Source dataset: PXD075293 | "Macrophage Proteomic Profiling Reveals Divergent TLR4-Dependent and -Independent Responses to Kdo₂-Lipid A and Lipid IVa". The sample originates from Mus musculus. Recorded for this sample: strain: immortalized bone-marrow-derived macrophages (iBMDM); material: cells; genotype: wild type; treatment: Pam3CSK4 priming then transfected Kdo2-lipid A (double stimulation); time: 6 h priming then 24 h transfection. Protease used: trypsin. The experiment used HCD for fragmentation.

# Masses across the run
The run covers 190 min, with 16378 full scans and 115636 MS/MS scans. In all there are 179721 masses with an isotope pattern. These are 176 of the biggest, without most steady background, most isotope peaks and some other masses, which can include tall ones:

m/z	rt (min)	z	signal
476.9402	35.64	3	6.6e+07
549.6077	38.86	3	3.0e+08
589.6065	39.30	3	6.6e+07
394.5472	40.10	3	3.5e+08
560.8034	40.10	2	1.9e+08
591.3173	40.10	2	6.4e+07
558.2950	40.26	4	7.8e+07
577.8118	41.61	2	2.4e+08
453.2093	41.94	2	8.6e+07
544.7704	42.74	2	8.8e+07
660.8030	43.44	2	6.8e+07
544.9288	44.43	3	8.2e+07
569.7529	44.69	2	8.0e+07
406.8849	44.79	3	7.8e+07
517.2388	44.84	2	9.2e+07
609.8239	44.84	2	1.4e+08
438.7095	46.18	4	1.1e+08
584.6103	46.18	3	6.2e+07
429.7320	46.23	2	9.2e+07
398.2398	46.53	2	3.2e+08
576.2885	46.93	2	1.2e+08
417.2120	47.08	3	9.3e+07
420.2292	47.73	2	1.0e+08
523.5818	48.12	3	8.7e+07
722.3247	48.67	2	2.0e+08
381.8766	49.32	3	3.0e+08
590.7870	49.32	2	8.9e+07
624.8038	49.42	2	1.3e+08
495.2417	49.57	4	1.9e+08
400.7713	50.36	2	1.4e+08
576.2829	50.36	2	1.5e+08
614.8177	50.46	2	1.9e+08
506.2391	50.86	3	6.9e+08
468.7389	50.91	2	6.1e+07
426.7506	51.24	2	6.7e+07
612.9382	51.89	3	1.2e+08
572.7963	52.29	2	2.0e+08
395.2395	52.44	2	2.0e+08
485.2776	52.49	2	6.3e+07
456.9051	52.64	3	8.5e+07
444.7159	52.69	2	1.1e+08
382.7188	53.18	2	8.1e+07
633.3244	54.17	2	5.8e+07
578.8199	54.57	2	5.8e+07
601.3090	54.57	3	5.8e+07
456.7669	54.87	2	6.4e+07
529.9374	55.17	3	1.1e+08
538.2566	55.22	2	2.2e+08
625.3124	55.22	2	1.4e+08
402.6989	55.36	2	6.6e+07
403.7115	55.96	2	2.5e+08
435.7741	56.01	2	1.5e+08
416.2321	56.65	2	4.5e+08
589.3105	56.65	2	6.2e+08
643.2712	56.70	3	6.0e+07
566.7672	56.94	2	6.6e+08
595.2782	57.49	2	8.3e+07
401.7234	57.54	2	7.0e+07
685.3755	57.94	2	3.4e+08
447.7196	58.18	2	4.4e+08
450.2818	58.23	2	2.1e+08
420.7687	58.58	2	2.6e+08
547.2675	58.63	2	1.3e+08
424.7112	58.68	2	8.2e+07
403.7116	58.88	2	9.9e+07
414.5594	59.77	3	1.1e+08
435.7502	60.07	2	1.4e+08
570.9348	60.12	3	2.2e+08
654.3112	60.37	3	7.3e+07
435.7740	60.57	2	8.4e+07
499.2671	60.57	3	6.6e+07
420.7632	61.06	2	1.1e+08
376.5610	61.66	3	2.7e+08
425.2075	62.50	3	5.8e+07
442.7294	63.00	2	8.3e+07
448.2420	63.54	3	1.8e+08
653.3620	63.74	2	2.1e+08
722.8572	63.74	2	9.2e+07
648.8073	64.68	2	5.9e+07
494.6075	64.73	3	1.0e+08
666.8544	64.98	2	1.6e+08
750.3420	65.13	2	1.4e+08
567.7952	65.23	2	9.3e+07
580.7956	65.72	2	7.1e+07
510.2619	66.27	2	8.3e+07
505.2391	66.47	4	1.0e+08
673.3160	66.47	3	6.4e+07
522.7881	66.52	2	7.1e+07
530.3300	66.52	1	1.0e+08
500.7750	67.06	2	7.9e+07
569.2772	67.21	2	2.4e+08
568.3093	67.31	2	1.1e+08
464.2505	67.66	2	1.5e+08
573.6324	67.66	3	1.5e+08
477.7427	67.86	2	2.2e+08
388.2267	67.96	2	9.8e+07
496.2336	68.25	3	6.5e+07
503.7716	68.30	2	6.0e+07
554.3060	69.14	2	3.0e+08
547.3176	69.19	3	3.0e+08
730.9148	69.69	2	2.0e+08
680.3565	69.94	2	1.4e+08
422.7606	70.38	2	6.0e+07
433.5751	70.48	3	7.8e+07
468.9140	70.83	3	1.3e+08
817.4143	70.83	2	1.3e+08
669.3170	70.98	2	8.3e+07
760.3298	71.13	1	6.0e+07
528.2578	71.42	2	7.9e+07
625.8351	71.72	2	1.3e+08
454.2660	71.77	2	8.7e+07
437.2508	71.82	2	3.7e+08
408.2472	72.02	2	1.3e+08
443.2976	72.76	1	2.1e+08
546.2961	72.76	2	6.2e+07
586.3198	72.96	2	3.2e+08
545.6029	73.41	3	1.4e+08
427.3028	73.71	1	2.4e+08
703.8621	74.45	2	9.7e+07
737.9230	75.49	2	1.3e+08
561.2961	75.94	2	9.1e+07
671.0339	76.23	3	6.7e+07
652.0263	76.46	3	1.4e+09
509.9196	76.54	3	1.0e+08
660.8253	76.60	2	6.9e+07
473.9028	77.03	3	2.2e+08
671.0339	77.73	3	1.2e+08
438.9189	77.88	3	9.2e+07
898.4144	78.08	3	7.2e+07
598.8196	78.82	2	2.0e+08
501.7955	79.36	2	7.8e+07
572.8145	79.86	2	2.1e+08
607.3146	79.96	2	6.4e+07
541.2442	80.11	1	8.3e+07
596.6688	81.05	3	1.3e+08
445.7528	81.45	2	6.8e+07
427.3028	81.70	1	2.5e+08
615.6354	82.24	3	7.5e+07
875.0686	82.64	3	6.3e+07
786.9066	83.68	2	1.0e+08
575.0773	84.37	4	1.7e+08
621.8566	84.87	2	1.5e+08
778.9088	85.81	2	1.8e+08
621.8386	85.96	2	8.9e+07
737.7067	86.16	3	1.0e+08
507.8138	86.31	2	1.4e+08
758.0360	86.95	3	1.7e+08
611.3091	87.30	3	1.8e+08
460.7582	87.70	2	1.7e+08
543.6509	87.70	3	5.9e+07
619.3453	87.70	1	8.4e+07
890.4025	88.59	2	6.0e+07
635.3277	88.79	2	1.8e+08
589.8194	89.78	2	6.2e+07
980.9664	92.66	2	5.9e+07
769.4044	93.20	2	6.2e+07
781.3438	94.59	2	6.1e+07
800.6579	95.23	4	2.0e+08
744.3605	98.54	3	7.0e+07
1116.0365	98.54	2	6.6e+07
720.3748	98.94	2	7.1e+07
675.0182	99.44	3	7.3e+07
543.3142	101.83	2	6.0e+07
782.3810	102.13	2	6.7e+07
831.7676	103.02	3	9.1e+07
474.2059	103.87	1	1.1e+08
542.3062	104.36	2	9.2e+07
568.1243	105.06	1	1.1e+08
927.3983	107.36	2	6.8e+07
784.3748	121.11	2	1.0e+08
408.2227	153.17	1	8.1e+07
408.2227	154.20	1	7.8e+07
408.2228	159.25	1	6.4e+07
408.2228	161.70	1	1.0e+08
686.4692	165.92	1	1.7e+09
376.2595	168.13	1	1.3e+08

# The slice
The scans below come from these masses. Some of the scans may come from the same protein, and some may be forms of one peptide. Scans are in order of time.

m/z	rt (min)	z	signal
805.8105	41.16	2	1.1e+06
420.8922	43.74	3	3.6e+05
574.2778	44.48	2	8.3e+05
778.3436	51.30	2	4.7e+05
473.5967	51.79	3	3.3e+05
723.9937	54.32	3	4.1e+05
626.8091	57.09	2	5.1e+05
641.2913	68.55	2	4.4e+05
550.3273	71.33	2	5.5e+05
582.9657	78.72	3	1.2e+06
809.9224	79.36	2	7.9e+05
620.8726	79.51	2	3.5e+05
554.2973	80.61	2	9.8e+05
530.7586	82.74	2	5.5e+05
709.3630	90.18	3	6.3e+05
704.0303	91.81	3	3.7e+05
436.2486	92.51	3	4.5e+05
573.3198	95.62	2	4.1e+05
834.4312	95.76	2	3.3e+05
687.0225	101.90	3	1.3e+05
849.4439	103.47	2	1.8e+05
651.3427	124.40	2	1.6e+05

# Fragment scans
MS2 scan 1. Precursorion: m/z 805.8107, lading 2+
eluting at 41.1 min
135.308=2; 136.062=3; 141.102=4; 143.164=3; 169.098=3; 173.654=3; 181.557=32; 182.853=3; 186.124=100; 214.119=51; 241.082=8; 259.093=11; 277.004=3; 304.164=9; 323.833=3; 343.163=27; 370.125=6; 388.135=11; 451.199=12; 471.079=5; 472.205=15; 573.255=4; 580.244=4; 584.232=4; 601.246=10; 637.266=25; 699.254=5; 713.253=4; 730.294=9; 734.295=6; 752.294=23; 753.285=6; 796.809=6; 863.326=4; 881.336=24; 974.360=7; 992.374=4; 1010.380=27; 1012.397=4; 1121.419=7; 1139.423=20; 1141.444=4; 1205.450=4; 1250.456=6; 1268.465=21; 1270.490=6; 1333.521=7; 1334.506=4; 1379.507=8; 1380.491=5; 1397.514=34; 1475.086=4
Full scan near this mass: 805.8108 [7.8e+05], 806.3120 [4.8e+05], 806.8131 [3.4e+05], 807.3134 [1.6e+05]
Proposed peptides:
- [Carbamidomethyl]-GVEEEEEDGEM[Oxidation]RE (confidence 70%)
From: Small nuclear ribonucleoprotein F (Snrpf, P62307), if the peptide is right
Peaks accounted for:
- 186.12: a2
- 214.12: b2
- 1397.51: y11
- 1010.38: y8
- 343.16: b3
- 637.27: y5
- 881.34: y7
- 752.29: y6
- 1268.47: y10
- 1139.42: y9
- 472.21: b4
- 451.20: y3
- 388.14: int EEE
- 259.09: int EE
- 601.25: b5
- 304.16: y2
- 730.29: b6
- 241.08: int EE-H2O
- 1379.51: y11-H2O
- 1121.42: y9-H2O
- 974.36: b8
- 796.81: prec-H2O++
- 370.13: int EEE-H2O
- 1250.46: y10-H2O
- 1380.49: y11-NH3
- 699.25: y11++
- 580.24: y4
- 992.37: y8-H2O
- 573.26: a5
- 863.33: y7-H2O

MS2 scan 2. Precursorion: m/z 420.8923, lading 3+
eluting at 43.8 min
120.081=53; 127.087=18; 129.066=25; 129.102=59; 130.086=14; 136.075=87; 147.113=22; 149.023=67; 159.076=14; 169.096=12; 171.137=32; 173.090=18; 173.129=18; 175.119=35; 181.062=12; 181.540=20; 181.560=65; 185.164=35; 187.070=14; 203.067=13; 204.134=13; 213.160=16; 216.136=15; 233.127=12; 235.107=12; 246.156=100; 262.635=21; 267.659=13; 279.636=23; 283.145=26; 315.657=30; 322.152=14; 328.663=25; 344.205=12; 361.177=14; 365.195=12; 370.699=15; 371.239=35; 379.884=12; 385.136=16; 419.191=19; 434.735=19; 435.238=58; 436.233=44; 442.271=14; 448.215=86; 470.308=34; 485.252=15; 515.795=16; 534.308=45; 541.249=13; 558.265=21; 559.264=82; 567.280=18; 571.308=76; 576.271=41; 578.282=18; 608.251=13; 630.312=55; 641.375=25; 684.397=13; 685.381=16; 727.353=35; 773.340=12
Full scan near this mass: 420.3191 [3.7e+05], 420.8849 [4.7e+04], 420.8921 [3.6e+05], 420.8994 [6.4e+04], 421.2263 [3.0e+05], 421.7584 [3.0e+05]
Proposed peptides:
- SKVEDPAVIM[Oxidation]R (confidence 95%)
From: Rho GTPase-activating protein 25 (Arhgap25, Q8BYW1)
Peaks accounted for:
- 559.26: b5
- 435.24: y3
- 534.31: y4
- 371.24: y3-CH4SO
- 727.35: b7
- 175.12: y1
- 470.31: y4-CH4SO
- 328.66: b6++
- 685.38: y6-NH3
- 216.14: b2
- 322.15: y2
- 267.66: y4++

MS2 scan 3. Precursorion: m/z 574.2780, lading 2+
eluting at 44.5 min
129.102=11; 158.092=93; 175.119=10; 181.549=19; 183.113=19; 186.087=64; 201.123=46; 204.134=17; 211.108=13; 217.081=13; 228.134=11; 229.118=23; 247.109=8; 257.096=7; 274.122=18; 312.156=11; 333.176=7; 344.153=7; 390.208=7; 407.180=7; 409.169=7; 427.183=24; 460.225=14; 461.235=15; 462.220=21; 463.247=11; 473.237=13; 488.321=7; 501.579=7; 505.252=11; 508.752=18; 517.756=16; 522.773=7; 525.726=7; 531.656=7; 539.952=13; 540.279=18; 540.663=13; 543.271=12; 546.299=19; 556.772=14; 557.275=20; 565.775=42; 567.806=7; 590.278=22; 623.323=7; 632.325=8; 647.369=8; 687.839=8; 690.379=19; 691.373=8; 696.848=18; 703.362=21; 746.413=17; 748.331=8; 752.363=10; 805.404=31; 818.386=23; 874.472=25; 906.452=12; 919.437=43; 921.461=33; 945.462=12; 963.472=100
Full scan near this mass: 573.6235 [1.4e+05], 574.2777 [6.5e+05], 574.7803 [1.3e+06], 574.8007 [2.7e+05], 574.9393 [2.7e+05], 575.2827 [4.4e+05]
Proposed peptides:
- EVTDLQEEGK (confidence 99%)
From: Beta-parvin (Parvb, Q9ES46)
Peaks accounted for:
- 201.12: a2
- 919.44: y8
- 427.18: b4-H2O
- 818.39: y7
- 229.12: b2
- 590.28: y5
- 703.36: y6
- 462.22: y4
- 204.13: y2
- 460.23: y8++
- 211.11: b2-H2O
- 129.10: y1-H2O
- 312.16: b3-H2O
- 333.18: y3

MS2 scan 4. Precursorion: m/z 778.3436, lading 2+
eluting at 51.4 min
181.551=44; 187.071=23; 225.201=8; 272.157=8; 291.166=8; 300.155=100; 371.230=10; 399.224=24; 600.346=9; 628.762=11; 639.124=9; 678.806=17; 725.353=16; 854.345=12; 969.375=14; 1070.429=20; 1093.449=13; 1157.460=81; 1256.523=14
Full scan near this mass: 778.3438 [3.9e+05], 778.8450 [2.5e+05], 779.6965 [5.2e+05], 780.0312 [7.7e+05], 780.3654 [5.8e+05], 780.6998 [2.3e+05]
Proposed peptides:
- DALVSTDSEM[Oxidation]EAGSK (confidence 99%)
From: Rho GTPase-activating protein 25 (Arhgap25, Q8BYW1)
Peaks accounted for:
- 300.16: b3
- 1157.46: y11
- 399.22: b4
- 187.07: b2
- 1070.43: y10
- 1256.52: y12
- 969.38: y9
- 854.35: y8
- 628.76: y12++
- 371.23: a4
- 272.16: a3
- 291.17: y3

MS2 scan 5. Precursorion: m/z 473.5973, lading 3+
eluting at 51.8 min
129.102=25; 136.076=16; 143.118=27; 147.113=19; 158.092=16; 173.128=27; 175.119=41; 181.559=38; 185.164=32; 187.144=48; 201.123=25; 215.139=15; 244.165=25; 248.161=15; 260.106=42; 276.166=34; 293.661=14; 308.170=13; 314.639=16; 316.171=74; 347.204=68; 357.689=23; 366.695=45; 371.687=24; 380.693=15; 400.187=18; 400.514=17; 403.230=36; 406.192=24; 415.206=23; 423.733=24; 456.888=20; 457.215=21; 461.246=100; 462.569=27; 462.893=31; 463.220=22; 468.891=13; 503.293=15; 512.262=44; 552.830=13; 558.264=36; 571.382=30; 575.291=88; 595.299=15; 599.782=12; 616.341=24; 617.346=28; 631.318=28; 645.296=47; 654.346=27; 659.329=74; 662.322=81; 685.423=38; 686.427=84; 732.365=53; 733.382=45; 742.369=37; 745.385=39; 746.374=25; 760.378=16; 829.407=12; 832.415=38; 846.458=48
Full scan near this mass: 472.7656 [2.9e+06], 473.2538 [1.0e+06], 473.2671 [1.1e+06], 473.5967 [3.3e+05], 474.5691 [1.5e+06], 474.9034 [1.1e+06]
Proposed peptides:
- NAEVAHQAQLLPK (confidence 90%)
From: WD repeat- and FYVE domain-containing protein 4 (Wdfy4, E9Q2M9)
Peaks accounted for:
- 617.35: y11++
- 244.17: y2
- 129.10: y1-H2O
- 147.11: y1
- 158.09: a2
- 503.29: y9++
- 552.83: y10++
Further peaks fit a co-eluting peptide: AVHGFFTSNNATR/3 at m/z 474.57, with y1 175.12, y2 276.17, b3 308.17, y3 347.20, y4 461.25, b5 512.26, y5 575.29, b6 659.33, y6 662.32, b7 760.38

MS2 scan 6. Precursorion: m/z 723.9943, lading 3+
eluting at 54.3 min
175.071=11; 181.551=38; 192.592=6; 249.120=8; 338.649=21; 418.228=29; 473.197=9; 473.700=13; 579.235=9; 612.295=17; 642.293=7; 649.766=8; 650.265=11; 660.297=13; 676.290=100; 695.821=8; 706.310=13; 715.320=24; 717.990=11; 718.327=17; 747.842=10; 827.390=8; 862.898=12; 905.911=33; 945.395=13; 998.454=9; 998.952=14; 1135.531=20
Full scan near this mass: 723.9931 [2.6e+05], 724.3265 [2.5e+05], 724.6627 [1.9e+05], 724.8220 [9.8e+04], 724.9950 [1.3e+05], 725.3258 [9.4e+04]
Proposed peptides:
- SSGQSAQLLSHEPGDPPC[Carbamidomethyl]M[Oxidation]R (confidence 90%)
From: Nuclear pore complex protein Nup93 (Nup93, Q8BJ71)
Peaks accounted for:
- 676.29: y5
- 905.91: y16++
- 338.65: y5++
- 718.33: prec-NH3+++
- 612.30: y5-CH4SO
- 998.95: y18++ M+1
- 706.31: y12++
- 945.40: y8
- 650.27: y11++ M+1
- 175.07: b2
- 717.99: prec-H2O+++
- 747.84: b15++
- 998.45: y18++
- 473.20: y8++
- 579.24: y4
- 649.77: y11++

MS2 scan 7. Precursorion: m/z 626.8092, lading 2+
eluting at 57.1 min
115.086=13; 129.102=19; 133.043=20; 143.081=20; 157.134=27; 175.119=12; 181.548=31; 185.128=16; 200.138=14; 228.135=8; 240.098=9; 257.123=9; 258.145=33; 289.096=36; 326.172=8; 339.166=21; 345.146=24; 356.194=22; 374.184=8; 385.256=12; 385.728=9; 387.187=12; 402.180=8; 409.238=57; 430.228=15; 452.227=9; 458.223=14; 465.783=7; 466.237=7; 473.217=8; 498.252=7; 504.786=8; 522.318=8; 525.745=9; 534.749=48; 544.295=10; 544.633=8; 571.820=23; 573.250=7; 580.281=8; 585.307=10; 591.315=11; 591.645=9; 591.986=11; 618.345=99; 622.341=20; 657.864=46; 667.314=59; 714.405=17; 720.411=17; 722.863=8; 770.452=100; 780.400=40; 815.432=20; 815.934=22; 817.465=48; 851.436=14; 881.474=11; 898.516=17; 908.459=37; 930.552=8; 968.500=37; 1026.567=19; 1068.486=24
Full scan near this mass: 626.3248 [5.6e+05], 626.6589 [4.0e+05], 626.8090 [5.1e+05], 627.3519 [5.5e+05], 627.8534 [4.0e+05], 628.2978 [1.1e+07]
Proposed peptides:
- AIC[Carbamidomethyl]GAISQYNR (confidence 99%)
From: Prostaglandin reductase 1 (Ptgr1, Q91YR9)
Peaks accounted for:
- 667.31: y5
- 534.75: y9++
- 780.40: y6
- 908.46: y8
- 289.10: int C[Carbamidomethyl]GA
- 157.13: a2
- 1068.49: y9
- 133.04: immonium C(cam)
- 185.13: b2
- 851.44: y7
- 175.12: y1
- 452.23: y3
- 525.75: y9-H2O++
- 374.18: a4
- 580.28: y4
- 473.22: b5
- 402.18: b4

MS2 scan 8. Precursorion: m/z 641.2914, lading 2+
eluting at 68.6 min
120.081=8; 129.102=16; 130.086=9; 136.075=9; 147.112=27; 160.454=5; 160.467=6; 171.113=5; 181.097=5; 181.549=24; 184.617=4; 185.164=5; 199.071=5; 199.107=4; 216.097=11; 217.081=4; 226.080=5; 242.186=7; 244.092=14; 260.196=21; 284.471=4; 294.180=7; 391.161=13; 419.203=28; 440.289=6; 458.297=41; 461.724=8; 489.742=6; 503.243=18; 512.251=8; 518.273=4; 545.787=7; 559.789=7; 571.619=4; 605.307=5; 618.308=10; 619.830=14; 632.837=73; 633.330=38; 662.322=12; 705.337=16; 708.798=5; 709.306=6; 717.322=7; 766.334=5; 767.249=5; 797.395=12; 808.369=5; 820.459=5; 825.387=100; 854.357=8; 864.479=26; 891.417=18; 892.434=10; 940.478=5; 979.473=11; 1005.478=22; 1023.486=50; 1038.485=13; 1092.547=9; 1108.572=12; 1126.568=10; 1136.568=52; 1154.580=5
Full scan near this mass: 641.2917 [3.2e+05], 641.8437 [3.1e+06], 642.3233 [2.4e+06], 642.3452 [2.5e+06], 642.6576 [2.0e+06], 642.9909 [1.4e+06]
Proposed peptides:
- NEFWSPSSEAK (confidence 99%)
From: Rho GTPase-activating protein 25 (Arhgap25, Q8BYW1)
Peaks accounted for:
- 147.11: y1
- 503.24: y5-H2O
- 891.42: y8
- 705.34: y7
- 129.10: y1-H2O
- 244.09: b2
- 391.16: b3
- 1038.49: y9
- 216.10: a2
- 618.31: y6
- 130.09: y1-NH3
- 120.08: immonium F
- 226.08: b2-H2O
Further peaks fit a co-eluting peptide: RFDVSGYPTLK/2 at m/z 641.84, with y2 260.20, b3 419.20, y4 458.30, b4 518.27, b6 662.32, b7 825.39, y8 864.48, b9 1023.49, y10 1126.57, b10 1136.57

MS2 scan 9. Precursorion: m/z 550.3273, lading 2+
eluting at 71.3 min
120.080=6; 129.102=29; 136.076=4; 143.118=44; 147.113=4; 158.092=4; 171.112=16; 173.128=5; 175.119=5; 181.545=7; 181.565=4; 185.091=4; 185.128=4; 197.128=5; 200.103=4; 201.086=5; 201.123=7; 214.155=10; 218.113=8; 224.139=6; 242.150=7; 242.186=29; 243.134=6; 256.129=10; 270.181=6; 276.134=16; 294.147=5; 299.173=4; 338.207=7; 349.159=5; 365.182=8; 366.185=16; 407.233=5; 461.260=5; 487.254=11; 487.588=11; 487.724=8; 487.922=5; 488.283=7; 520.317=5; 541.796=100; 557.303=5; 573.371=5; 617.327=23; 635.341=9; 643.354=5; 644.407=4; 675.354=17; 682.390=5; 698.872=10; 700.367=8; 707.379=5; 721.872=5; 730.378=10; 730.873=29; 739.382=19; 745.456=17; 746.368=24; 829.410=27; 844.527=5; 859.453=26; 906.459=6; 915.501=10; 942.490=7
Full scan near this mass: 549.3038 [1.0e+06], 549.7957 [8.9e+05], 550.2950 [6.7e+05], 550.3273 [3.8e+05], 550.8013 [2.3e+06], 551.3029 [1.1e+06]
Proposed peptides:
- SPAVTALAITR (confidence 90%)
From: WD repeat- and FYVE domain-containing protein 4 (Wdfy4, E9Q2M9)
Peaks accounted for:
- 745.46: y7
- 256.13: b3
- 175.12: y1
- 573.37: y5
- 844.53: y8
- 158.09: y1-NH3
- 644.41: y6
- 185.09: b2

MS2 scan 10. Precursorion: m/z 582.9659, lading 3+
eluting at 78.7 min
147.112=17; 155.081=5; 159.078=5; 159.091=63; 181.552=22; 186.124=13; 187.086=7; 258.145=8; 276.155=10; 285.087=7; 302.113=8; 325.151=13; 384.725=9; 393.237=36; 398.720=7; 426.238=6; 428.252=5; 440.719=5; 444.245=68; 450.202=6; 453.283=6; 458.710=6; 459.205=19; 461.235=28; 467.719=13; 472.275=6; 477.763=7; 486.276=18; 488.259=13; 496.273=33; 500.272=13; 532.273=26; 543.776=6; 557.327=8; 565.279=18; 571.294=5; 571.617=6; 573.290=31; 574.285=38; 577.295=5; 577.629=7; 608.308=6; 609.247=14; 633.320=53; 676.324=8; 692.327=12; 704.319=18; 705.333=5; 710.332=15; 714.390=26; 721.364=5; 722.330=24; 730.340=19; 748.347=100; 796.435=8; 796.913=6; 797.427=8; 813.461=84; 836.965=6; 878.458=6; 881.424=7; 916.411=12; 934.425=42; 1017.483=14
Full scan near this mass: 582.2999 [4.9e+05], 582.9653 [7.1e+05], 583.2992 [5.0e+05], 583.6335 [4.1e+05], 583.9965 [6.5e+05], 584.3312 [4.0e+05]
Proposed peptides:
- GPIK[Carbamidomethyl]FNVWDTAGQEK (confidence 70%)
From: GTP-binding nuclear protein Ran (Ran, P62827) (or a close relative), if the peptide is right
Peaks accounted for:
- 748.35: y7
- 813.46: b7
- 159.09: immonium W
- 633.32: y6
- 934.43: y8
- 461.24: y4
- 714.39: b6
- 532.27: y5
- 459.21: y8-NH3++
- 730.34: y7-H2O
- 147.11: y1
- 500.27: b8++
- 467.72: y8++
- 916.41: y8-H2O
- 276.16: y2
- 302.11: int WD
- 796.44: b7-NH3
- 258.15: y2-H2O
- 577.63: prec-NH3+++ M+1
- 398.72: b7-NH3++
- 458.71: y8-H2O++
- 453.28: b4
- 796.91: y13++
- 608.31: b10++
- 577.30: prec-NH3+++
- 155.08: b2

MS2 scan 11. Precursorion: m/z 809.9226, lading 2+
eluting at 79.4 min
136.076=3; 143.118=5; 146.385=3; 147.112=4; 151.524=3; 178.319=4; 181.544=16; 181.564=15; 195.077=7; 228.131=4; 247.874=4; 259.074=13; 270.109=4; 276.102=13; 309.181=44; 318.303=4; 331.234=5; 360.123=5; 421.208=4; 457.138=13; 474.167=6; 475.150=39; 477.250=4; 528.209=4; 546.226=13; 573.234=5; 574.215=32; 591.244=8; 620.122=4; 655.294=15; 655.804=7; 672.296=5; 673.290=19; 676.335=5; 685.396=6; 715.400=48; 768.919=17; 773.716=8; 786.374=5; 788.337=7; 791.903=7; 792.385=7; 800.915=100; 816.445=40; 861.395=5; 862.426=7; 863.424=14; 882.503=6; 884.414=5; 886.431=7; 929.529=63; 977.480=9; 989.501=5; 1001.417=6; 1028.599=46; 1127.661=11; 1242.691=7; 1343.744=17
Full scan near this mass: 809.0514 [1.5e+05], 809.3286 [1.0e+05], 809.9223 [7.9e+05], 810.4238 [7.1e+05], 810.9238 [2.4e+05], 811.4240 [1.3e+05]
Proposed peptides:
- QM[Oxidation]TDVVLTPATDALK (confidence 99%)
From: Nuclear pore complex protein Nup93 (Nup93, Q8BJ71)
Peaks accounted for:
- 800.92: prec-H2O++
- 929.53: y9
- 715.40: y7
- 1028.60: y10
- 816.45: y8
- 475.15: b4-NH3
- 574.22: b5-NH3
- 673.29: b6-NH3
- 1343.74: y13
- 276.10: b2
- 259.07: b2-NH3
- 1127.66: y11
- 591.24: b5
- 1242.69: y12
- 886.43: b8-H2O
- 474.17: b4-H2O
- 786.37: b7-NH3
- 672.30: b6-H2O
- 573.23: b5-H2O
- 331.23: y3
- 360.12: b3-NH3
- 147.11: y1

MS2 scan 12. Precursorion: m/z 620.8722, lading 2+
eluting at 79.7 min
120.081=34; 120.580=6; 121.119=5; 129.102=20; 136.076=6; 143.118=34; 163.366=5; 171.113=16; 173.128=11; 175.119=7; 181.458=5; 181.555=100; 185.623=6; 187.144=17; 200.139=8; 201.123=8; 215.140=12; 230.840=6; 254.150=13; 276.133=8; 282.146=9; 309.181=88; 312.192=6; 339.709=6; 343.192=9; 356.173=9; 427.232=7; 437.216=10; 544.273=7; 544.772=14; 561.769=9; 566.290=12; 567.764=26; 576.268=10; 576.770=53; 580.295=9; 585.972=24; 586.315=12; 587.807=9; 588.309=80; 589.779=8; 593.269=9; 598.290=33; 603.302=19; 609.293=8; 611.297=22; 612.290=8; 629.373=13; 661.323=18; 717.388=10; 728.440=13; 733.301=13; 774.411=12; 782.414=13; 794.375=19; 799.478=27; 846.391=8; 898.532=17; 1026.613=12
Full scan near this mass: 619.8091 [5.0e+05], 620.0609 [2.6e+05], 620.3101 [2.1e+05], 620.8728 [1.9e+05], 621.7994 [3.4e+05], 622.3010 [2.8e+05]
Proposed peptides:
- TLGAVAVGQLGVR (confidence 90%)
From: WD repeat- and FYVE domain-containing protein 4 (Wdfy4, E9Q2M9)
Peaks accounted for:
- 799.48: y8
- 898.53: y9
- 187.14: a2
- 629.37: y6
- 728.44: y7
- 254.15: b3-H2O
- 1026.61: y11
- 215.14: b2
- 343.19: b4
- 175.12: y1

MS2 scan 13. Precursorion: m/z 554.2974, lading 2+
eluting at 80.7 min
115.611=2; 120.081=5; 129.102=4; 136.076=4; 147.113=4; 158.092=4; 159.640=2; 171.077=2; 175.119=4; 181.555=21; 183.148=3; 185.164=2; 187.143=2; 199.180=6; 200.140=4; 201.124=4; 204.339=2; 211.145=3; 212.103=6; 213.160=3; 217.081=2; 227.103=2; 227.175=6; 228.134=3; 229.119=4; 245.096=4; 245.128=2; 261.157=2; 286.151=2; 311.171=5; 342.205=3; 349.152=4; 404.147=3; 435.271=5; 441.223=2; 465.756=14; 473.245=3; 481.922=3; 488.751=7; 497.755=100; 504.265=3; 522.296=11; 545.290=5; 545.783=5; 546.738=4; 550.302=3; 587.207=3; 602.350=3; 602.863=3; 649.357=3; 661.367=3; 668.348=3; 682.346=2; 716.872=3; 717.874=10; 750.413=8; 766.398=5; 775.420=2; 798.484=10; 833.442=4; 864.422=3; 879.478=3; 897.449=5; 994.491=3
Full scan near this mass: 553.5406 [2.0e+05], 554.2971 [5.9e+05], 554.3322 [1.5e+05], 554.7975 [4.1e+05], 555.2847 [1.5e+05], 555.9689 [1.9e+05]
Proposed peptides:
- IPM[Oxidation]TVDFIR (confidence 99%)
From: Hypoxanthine-guanine phosphoribosyltransferase (Hprt1, P00493)
Peaks accounted for:
- 497.76: y8++
- 465.76: y8-CH4SO++
- 522.30: prec-CH4SO++
- 750.41: y6
- 488.75: y8-H2O++
- 435.27: y3
- 545.29: prec-H2O++
- 120.08: immonium F
- 897.45: y7
- 545.78: prec-NH3++
- 201.12: int TV
- 175.12: y1
- 158.09: y1-NH3
- 245.10: int PM[Oxidation]
- 183.15: a2
- 211.15: b2
- 994.49: y8
- 550.30: y4
- 261.16: int FI

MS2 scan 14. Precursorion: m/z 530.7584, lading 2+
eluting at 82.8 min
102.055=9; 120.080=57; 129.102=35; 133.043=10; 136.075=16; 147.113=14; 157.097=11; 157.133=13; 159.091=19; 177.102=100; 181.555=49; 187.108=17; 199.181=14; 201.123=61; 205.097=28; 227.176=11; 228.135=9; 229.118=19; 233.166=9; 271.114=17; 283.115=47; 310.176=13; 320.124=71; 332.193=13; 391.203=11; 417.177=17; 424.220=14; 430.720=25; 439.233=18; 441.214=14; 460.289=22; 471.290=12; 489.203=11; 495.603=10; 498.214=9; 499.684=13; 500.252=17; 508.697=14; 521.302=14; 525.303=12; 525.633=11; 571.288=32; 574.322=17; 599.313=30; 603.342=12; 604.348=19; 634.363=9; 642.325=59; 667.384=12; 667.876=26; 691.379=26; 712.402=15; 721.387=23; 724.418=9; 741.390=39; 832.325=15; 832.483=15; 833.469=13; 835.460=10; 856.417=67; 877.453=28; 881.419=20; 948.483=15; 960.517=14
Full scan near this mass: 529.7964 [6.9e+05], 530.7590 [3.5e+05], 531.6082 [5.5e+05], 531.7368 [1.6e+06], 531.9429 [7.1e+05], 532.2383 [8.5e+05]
Proposed peptides:
- GFDVAFNYK (confidence 99%)
From: Prostaglandin reductase 1 (Ptgr1, Q91YR9)
Peaks accounted for:
- 177.10: a2
- 320.12: b3
- 856.42: y7
- 642.33: y5
- 120.08: immonium F
- 741.39: y6
- 129.10: y1-H2O
- 571.29: y4
- 205.10: b2
- 136.08: immonium Y
- 424.22: y3
- 147.11: y1
- 310.18: y2

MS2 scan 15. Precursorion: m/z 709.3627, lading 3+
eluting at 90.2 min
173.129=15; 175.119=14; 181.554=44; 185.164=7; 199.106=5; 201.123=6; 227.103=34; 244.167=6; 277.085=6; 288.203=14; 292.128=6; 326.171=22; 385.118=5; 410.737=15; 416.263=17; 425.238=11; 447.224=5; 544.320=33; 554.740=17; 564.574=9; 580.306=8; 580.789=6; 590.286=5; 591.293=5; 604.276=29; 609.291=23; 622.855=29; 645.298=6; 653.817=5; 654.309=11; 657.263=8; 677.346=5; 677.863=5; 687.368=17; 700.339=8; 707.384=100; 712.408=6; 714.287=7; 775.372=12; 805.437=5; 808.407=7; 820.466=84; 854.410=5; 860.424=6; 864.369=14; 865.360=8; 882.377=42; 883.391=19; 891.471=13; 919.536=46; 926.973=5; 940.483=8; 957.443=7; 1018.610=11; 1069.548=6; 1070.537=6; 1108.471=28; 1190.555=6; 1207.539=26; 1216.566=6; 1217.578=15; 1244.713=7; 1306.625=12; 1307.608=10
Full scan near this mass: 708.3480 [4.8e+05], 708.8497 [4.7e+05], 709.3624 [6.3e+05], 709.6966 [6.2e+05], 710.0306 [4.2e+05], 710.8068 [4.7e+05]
Proposed peptides:
- TGP[Oxidation]C[Carbamidomethyl]PQGPAPEVVIYQQLR (confidence 35%)
- TGPC[Carbamidomethyl]P[Oxidation]QGPAPEVVIYQQLR (confidence 35%)
Same sequence; the site is what is uncertain.
From: Prostaglandin reductase 1 (Ptgr1, Q91YR9), if the peptide is right
Peaks accounted for under the best match:
- 707.38: y5
- 820.47: y6
- 919.54: y7
- 882.38: b9
- 227.10: int PE
- 544.32: y4
- 622.86: y10++
- 1108.47: b11
- 1207.54: b12
- 326.17: int PEV
- 416.26: y3
- 410.74: y6++
- 864.37: b9-H2O
- 288.20: y2
- 175.12: y1
- 1018.61: y8
- 425.24: int PEVV
- 657.26: b6
- 714.29: b7
- 292.13: int YQ
- 199.11: int PE-CO

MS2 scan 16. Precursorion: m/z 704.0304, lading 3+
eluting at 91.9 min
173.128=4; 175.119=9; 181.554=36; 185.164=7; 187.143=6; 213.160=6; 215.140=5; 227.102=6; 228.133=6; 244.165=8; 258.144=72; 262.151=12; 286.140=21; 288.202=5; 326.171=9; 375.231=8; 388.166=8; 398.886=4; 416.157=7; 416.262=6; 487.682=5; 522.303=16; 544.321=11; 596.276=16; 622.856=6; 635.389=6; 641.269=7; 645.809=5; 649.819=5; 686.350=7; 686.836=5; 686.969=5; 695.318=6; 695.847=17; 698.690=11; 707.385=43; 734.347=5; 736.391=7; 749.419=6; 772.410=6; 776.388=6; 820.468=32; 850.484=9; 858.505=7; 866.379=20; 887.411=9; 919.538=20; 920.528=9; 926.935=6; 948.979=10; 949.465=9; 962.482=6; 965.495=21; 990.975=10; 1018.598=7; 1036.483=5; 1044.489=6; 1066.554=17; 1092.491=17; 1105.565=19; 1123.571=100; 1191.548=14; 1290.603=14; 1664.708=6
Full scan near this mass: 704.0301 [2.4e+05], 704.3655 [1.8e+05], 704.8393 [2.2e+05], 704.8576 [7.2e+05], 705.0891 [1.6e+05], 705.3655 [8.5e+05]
Proposed peptides:
- TGPC[Carbamidomethyl]PQGPAPEVVIYQQLR (confidence 99%)
From: Prostaglandin reductase 1 (Ptgr1, Q91YR9)
Peaks accounted for:
- 707.39: y5
- 820.47: y6
- 866.38: b9
- 919.54: y7
- 1092.49: b11
- 1290.60: b13
- 1191.55: b12
- 544.32: y4
- 326.17: int PEV
- 175.12: y1
- 388.17: a4
- 1018.60: y8
- 641.27: b6
- 416.16: b4
- 622.86: y10++
- 228.13: a3
- 416.26: y3
- 288.20: y2

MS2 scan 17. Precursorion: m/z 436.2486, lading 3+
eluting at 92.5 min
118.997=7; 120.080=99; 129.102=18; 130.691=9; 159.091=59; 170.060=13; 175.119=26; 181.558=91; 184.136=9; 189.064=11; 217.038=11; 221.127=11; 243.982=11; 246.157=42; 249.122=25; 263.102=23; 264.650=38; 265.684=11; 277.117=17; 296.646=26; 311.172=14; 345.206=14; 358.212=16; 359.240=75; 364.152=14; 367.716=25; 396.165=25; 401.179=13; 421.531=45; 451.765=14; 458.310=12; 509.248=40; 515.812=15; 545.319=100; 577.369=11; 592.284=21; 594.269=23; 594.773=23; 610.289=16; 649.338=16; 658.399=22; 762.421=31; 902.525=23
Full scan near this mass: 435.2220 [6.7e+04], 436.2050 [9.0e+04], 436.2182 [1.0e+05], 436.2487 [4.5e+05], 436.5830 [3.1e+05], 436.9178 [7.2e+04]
Proposed peptides:
- FEKPFLWLAR (confidence 99%)
From: GTP-binding nuclear protein Ran (Ran, P62827)
Peaks accounted for:
- 545.32: y4
- 120.08: immonium F
- 359.24: y3
- 159.09: immonium W
- 246.16: y2
- 264.65: y4-NH3++
- 762.42: b6
- 175.12: y1
- 249.12: a2
- 902.53: y7
- 658.40: y5
- 277.12: b2
- 649.34: b5
- 358.21: int PFL
- 515.81: y8++
- 451.77: y7++

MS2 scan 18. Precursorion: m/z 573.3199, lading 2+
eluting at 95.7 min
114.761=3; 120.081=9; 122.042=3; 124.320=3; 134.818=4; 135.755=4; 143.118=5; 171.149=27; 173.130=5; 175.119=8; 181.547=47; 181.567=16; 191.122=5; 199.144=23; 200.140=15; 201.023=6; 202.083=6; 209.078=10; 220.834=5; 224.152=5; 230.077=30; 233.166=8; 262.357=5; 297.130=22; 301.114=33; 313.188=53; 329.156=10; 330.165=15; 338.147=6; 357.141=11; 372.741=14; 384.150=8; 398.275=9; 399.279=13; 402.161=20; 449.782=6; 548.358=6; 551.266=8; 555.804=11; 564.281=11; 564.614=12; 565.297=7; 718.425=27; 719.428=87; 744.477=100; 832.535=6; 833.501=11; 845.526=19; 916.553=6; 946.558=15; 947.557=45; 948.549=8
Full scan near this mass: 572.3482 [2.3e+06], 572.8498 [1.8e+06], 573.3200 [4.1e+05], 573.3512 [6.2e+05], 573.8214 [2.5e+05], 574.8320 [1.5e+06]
Proposed peptides:
- DNATPVFLLR (confidence 99%)
From: WD repeat- and FYVE domain-containing protein 4 (Wdfy4, E9Q2M9)
Peaks accounted for:
- 744.48: y6
- 301.11: b3
- 230.08: b2
- 402.16: b4
- 845.53: y7
- 372.74: y6++
- 120.08: immonium F
- 175.12: y1
- 384.15: b4-H2O
- 548.36: y4
- 202.08: a2
- 449.78: y8-H2O++
- 916.55: y8

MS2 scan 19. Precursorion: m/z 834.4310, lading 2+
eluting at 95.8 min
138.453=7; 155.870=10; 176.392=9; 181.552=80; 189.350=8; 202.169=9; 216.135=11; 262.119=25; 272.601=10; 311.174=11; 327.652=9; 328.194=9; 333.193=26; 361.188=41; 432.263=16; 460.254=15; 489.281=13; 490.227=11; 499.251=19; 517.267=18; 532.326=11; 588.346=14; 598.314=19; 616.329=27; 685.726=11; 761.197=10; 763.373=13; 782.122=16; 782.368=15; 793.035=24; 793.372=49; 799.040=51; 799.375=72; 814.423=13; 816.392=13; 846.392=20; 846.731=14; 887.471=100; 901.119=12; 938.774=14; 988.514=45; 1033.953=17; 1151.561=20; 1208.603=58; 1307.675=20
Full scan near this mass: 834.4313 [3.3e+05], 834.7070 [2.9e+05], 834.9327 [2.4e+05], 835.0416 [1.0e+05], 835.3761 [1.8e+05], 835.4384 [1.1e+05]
Proposed peptides:
- GGFVVGYTPSGNPIFR (confidence 90%)
From: Exportin-5 (Xpo5, Q924C1)
Peaks accounted for:
- 887.47: y8
- 1208.60: y11
- 988.51: y9
- 361.19: b4
- 333.19: a4
- 262.12: b3
- 1307.68: y12
- 1151.56: y10
- 517.27: b6
- 460.25: b5
- 489.28: a6
- 763.37: b8-H2O
- 532.33: y4

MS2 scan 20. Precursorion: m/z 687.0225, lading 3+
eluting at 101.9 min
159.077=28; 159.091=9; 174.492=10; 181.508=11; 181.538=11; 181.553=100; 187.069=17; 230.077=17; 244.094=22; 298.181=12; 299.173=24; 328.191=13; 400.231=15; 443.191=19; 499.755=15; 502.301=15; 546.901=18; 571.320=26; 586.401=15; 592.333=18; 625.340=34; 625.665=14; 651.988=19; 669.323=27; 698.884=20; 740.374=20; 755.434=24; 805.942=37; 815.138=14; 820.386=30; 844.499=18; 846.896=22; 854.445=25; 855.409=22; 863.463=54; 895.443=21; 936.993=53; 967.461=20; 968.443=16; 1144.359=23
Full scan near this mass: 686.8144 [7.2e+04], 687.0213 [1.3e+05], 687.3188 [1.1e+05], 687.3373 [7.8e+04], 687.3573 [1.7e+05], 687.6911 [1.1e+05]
Proposed peptides:
- DAFDTLFDHAPDKLNLVK (confidence 90%)
From: Beta-parvin (Parvb, Q9ES46)
Peaks accounted for:
- 863.46: y15++
- 936.99: y16++
- 805.94: y14++
- 625.34: y11++
- 159.08: a2
- 854.45: y15-H2O++
- 755.43: y13++
- 698.88: y12++
- 187.07: b2
- 586.40: y5

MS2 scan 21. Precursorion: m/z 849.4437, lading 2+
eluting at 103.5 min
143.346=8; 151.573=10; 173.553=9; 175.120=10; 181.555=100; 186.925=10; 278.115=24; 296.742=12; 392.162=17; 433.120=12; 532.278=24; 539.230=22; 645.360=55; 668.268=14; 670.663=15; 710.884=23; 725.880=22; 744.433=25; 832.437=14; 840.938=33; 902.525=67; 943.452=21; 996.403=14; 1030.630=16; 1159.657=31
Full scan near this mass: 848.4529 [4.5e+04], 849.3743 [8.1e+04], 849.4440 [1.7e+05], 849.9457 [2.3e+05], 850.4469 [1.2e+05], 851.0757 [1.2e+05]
Relative to scan 17, the neutral mass is about 391.15 Da heavier. The peaks in common include scan 17's y1 and y7. Moved by the same mass: scan 17's b2 to 668.27 (b5 here).
Proposed peptides:
- NYNFEKPFLWLAR (confidence 99%)
From: GTP-binding nuclear protein Ran (Ran, P62827)
Peaks accounted for:
- 902.53: y7
- 645.36: y10-NH3++
- 840.94: prec-NH3++
- 1159.66: y9
- 278.12: b2
- 710.88: y11++
- 539.23: b4
- 392.16: b3
- 1030.63: y8
- 668.27: b5
- 175.12: y1

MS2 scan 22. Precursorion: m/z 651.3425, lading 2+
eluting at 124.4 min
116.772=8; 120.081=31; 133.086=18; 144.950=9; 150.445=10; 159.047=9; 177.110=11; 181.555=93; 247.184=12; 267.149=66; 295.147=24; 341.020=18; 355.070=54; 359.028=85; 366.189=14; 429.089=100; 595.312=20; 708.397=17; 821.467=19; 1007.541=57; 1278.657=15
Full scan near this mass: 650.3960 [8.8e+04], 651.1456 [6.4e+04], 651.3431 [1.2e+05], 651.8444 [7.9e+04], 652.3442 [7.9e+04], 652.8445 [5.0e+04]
Proposed peptides:
- FFADLLD[Carbamidomethyl]YIK (confidence 30%)
- FFADLLDYIK[Carbamidomethyl] (confidence 5%)
Same sequence; the site is what is uncertain.
From: Hypoxanthine-guanine phosphoribosyltransferase (Hprt1, P00493), if the peptide is right
Peaks accounted for under the best match:
- 267.15: a2
- 1007.54: y8
- 120.08: immonium F
- 295.15: b2
- 595.31: y4
- 821.47: y6
- 708.40: y5
- 366.19: b3

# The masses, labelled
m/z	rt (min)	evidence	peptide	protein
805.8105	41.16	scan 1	[Carbamidomethyl]-GVEEEEEDGEM[Oxidation]RE (uncertain)	Snrpf, if the peptide is right
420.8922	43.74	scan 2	SKVEDPAVIM[Oxidation]R	Arhgap25
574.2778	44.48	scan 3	EVTDLQEEGK	Parvb
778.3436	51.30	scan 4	DALVSTDSEM[Oxidation]EAGSK	Arhgap25
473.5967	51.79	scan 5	NAEVAHQAQLLPK	Wdfy4
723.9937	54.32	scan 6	SSGQSAQLLSHEPGDPPC[Carbamidomethyl]M[Oxidation]R	Nup93
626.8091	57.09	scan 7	AIC[Carbamidomethyl]GAISQYNR	Ptgr1
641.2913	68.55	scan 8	NEFWSPSSEAK	Arhgap25
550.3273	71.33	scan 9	SPAVTALAITR	Wdfy4
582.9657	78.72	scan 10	GPIK[Carbamidomethyl]FNVWDTAGQEK (uncertain)	Ran (or a close relative), if the peptide is right
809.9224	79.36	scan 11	QM[Oxidation]TDVVLTPATDALK	Nup93
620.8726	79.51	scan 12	TLGAVAVGQLGVR	Wdfy4
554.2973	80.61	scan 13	IPM[Oxidation]TVDFIR	Hprt1
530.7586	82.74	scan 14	GFDVAFNYK	Ptgr1
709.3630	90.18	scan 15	TGP[Oxidation]C[Carbamidomethyl]PQGPAPEVVIYQQLR (only a guess)	Ptgr1, if the peptide is right
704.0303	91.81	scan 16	TGPC[Carbamidomethyl]PQGPAPEVVIYQQLR	Ptgr1
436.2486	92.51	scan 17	FEKPFLWLAR	Ran
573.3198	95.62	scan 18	DNATPVFLLR	Wdfy4
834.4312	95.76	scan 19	GGFVVGYTPSGNPIFR	Xpo5
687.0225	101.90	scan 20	DAFDTLFDHAPDKLNLVK	Parvb
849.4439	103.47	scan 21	NYNFEKPFLWLAR	Ran
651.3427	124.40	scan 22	FFADLLD[Carbamidomethyl]YIK (only a guess)	Hprt1, if the peptide is right

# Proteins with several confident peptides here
- Scans 2, 4 and 8: 3 peptides of Rho GTPase-activating protein 25 (Arhgap25, Q8BYW1). These scans cover residues 324-334, 468-478 and 530-544 of its 648 residues.
- Scans 3 and 20: 2 peptides of Beta-parvin (Parvb, Q9ES46). These scans cover residues 38-47 and 241-258 of its 365 residues.
- Scans 5, 9, 12 and 18: 4 peptides of WD repeat- and FYVE domain-containing protein 4 (Wdfy4, E9Q2M9). These scans cover residues 1318-1327, 1339-1351, 1493-1505 and 3152-3162 of its 3183 residues.
- Scans 6 and 11: 2 peptides of Nuclear pore complex protein Nup93 (Nup93, Q8BJ71). These scans cover residues 229-243 and 505-524 of its 819 residues.
- Scans 7, 14 and 16: 3 peptides of Prostaglandin reductase 1 (Ptgr1, Q91YR9). These scans cover residues 186-194 and 237-266 of its 329 residues. Scan 15 may belong here too.
- Scans 17 and 21: 2 peptides of GTP-binding nuclear protein Ran (Ran, P62827). These scans cover residues 154-166 of its 216 residues. Scan 10 may belong here too.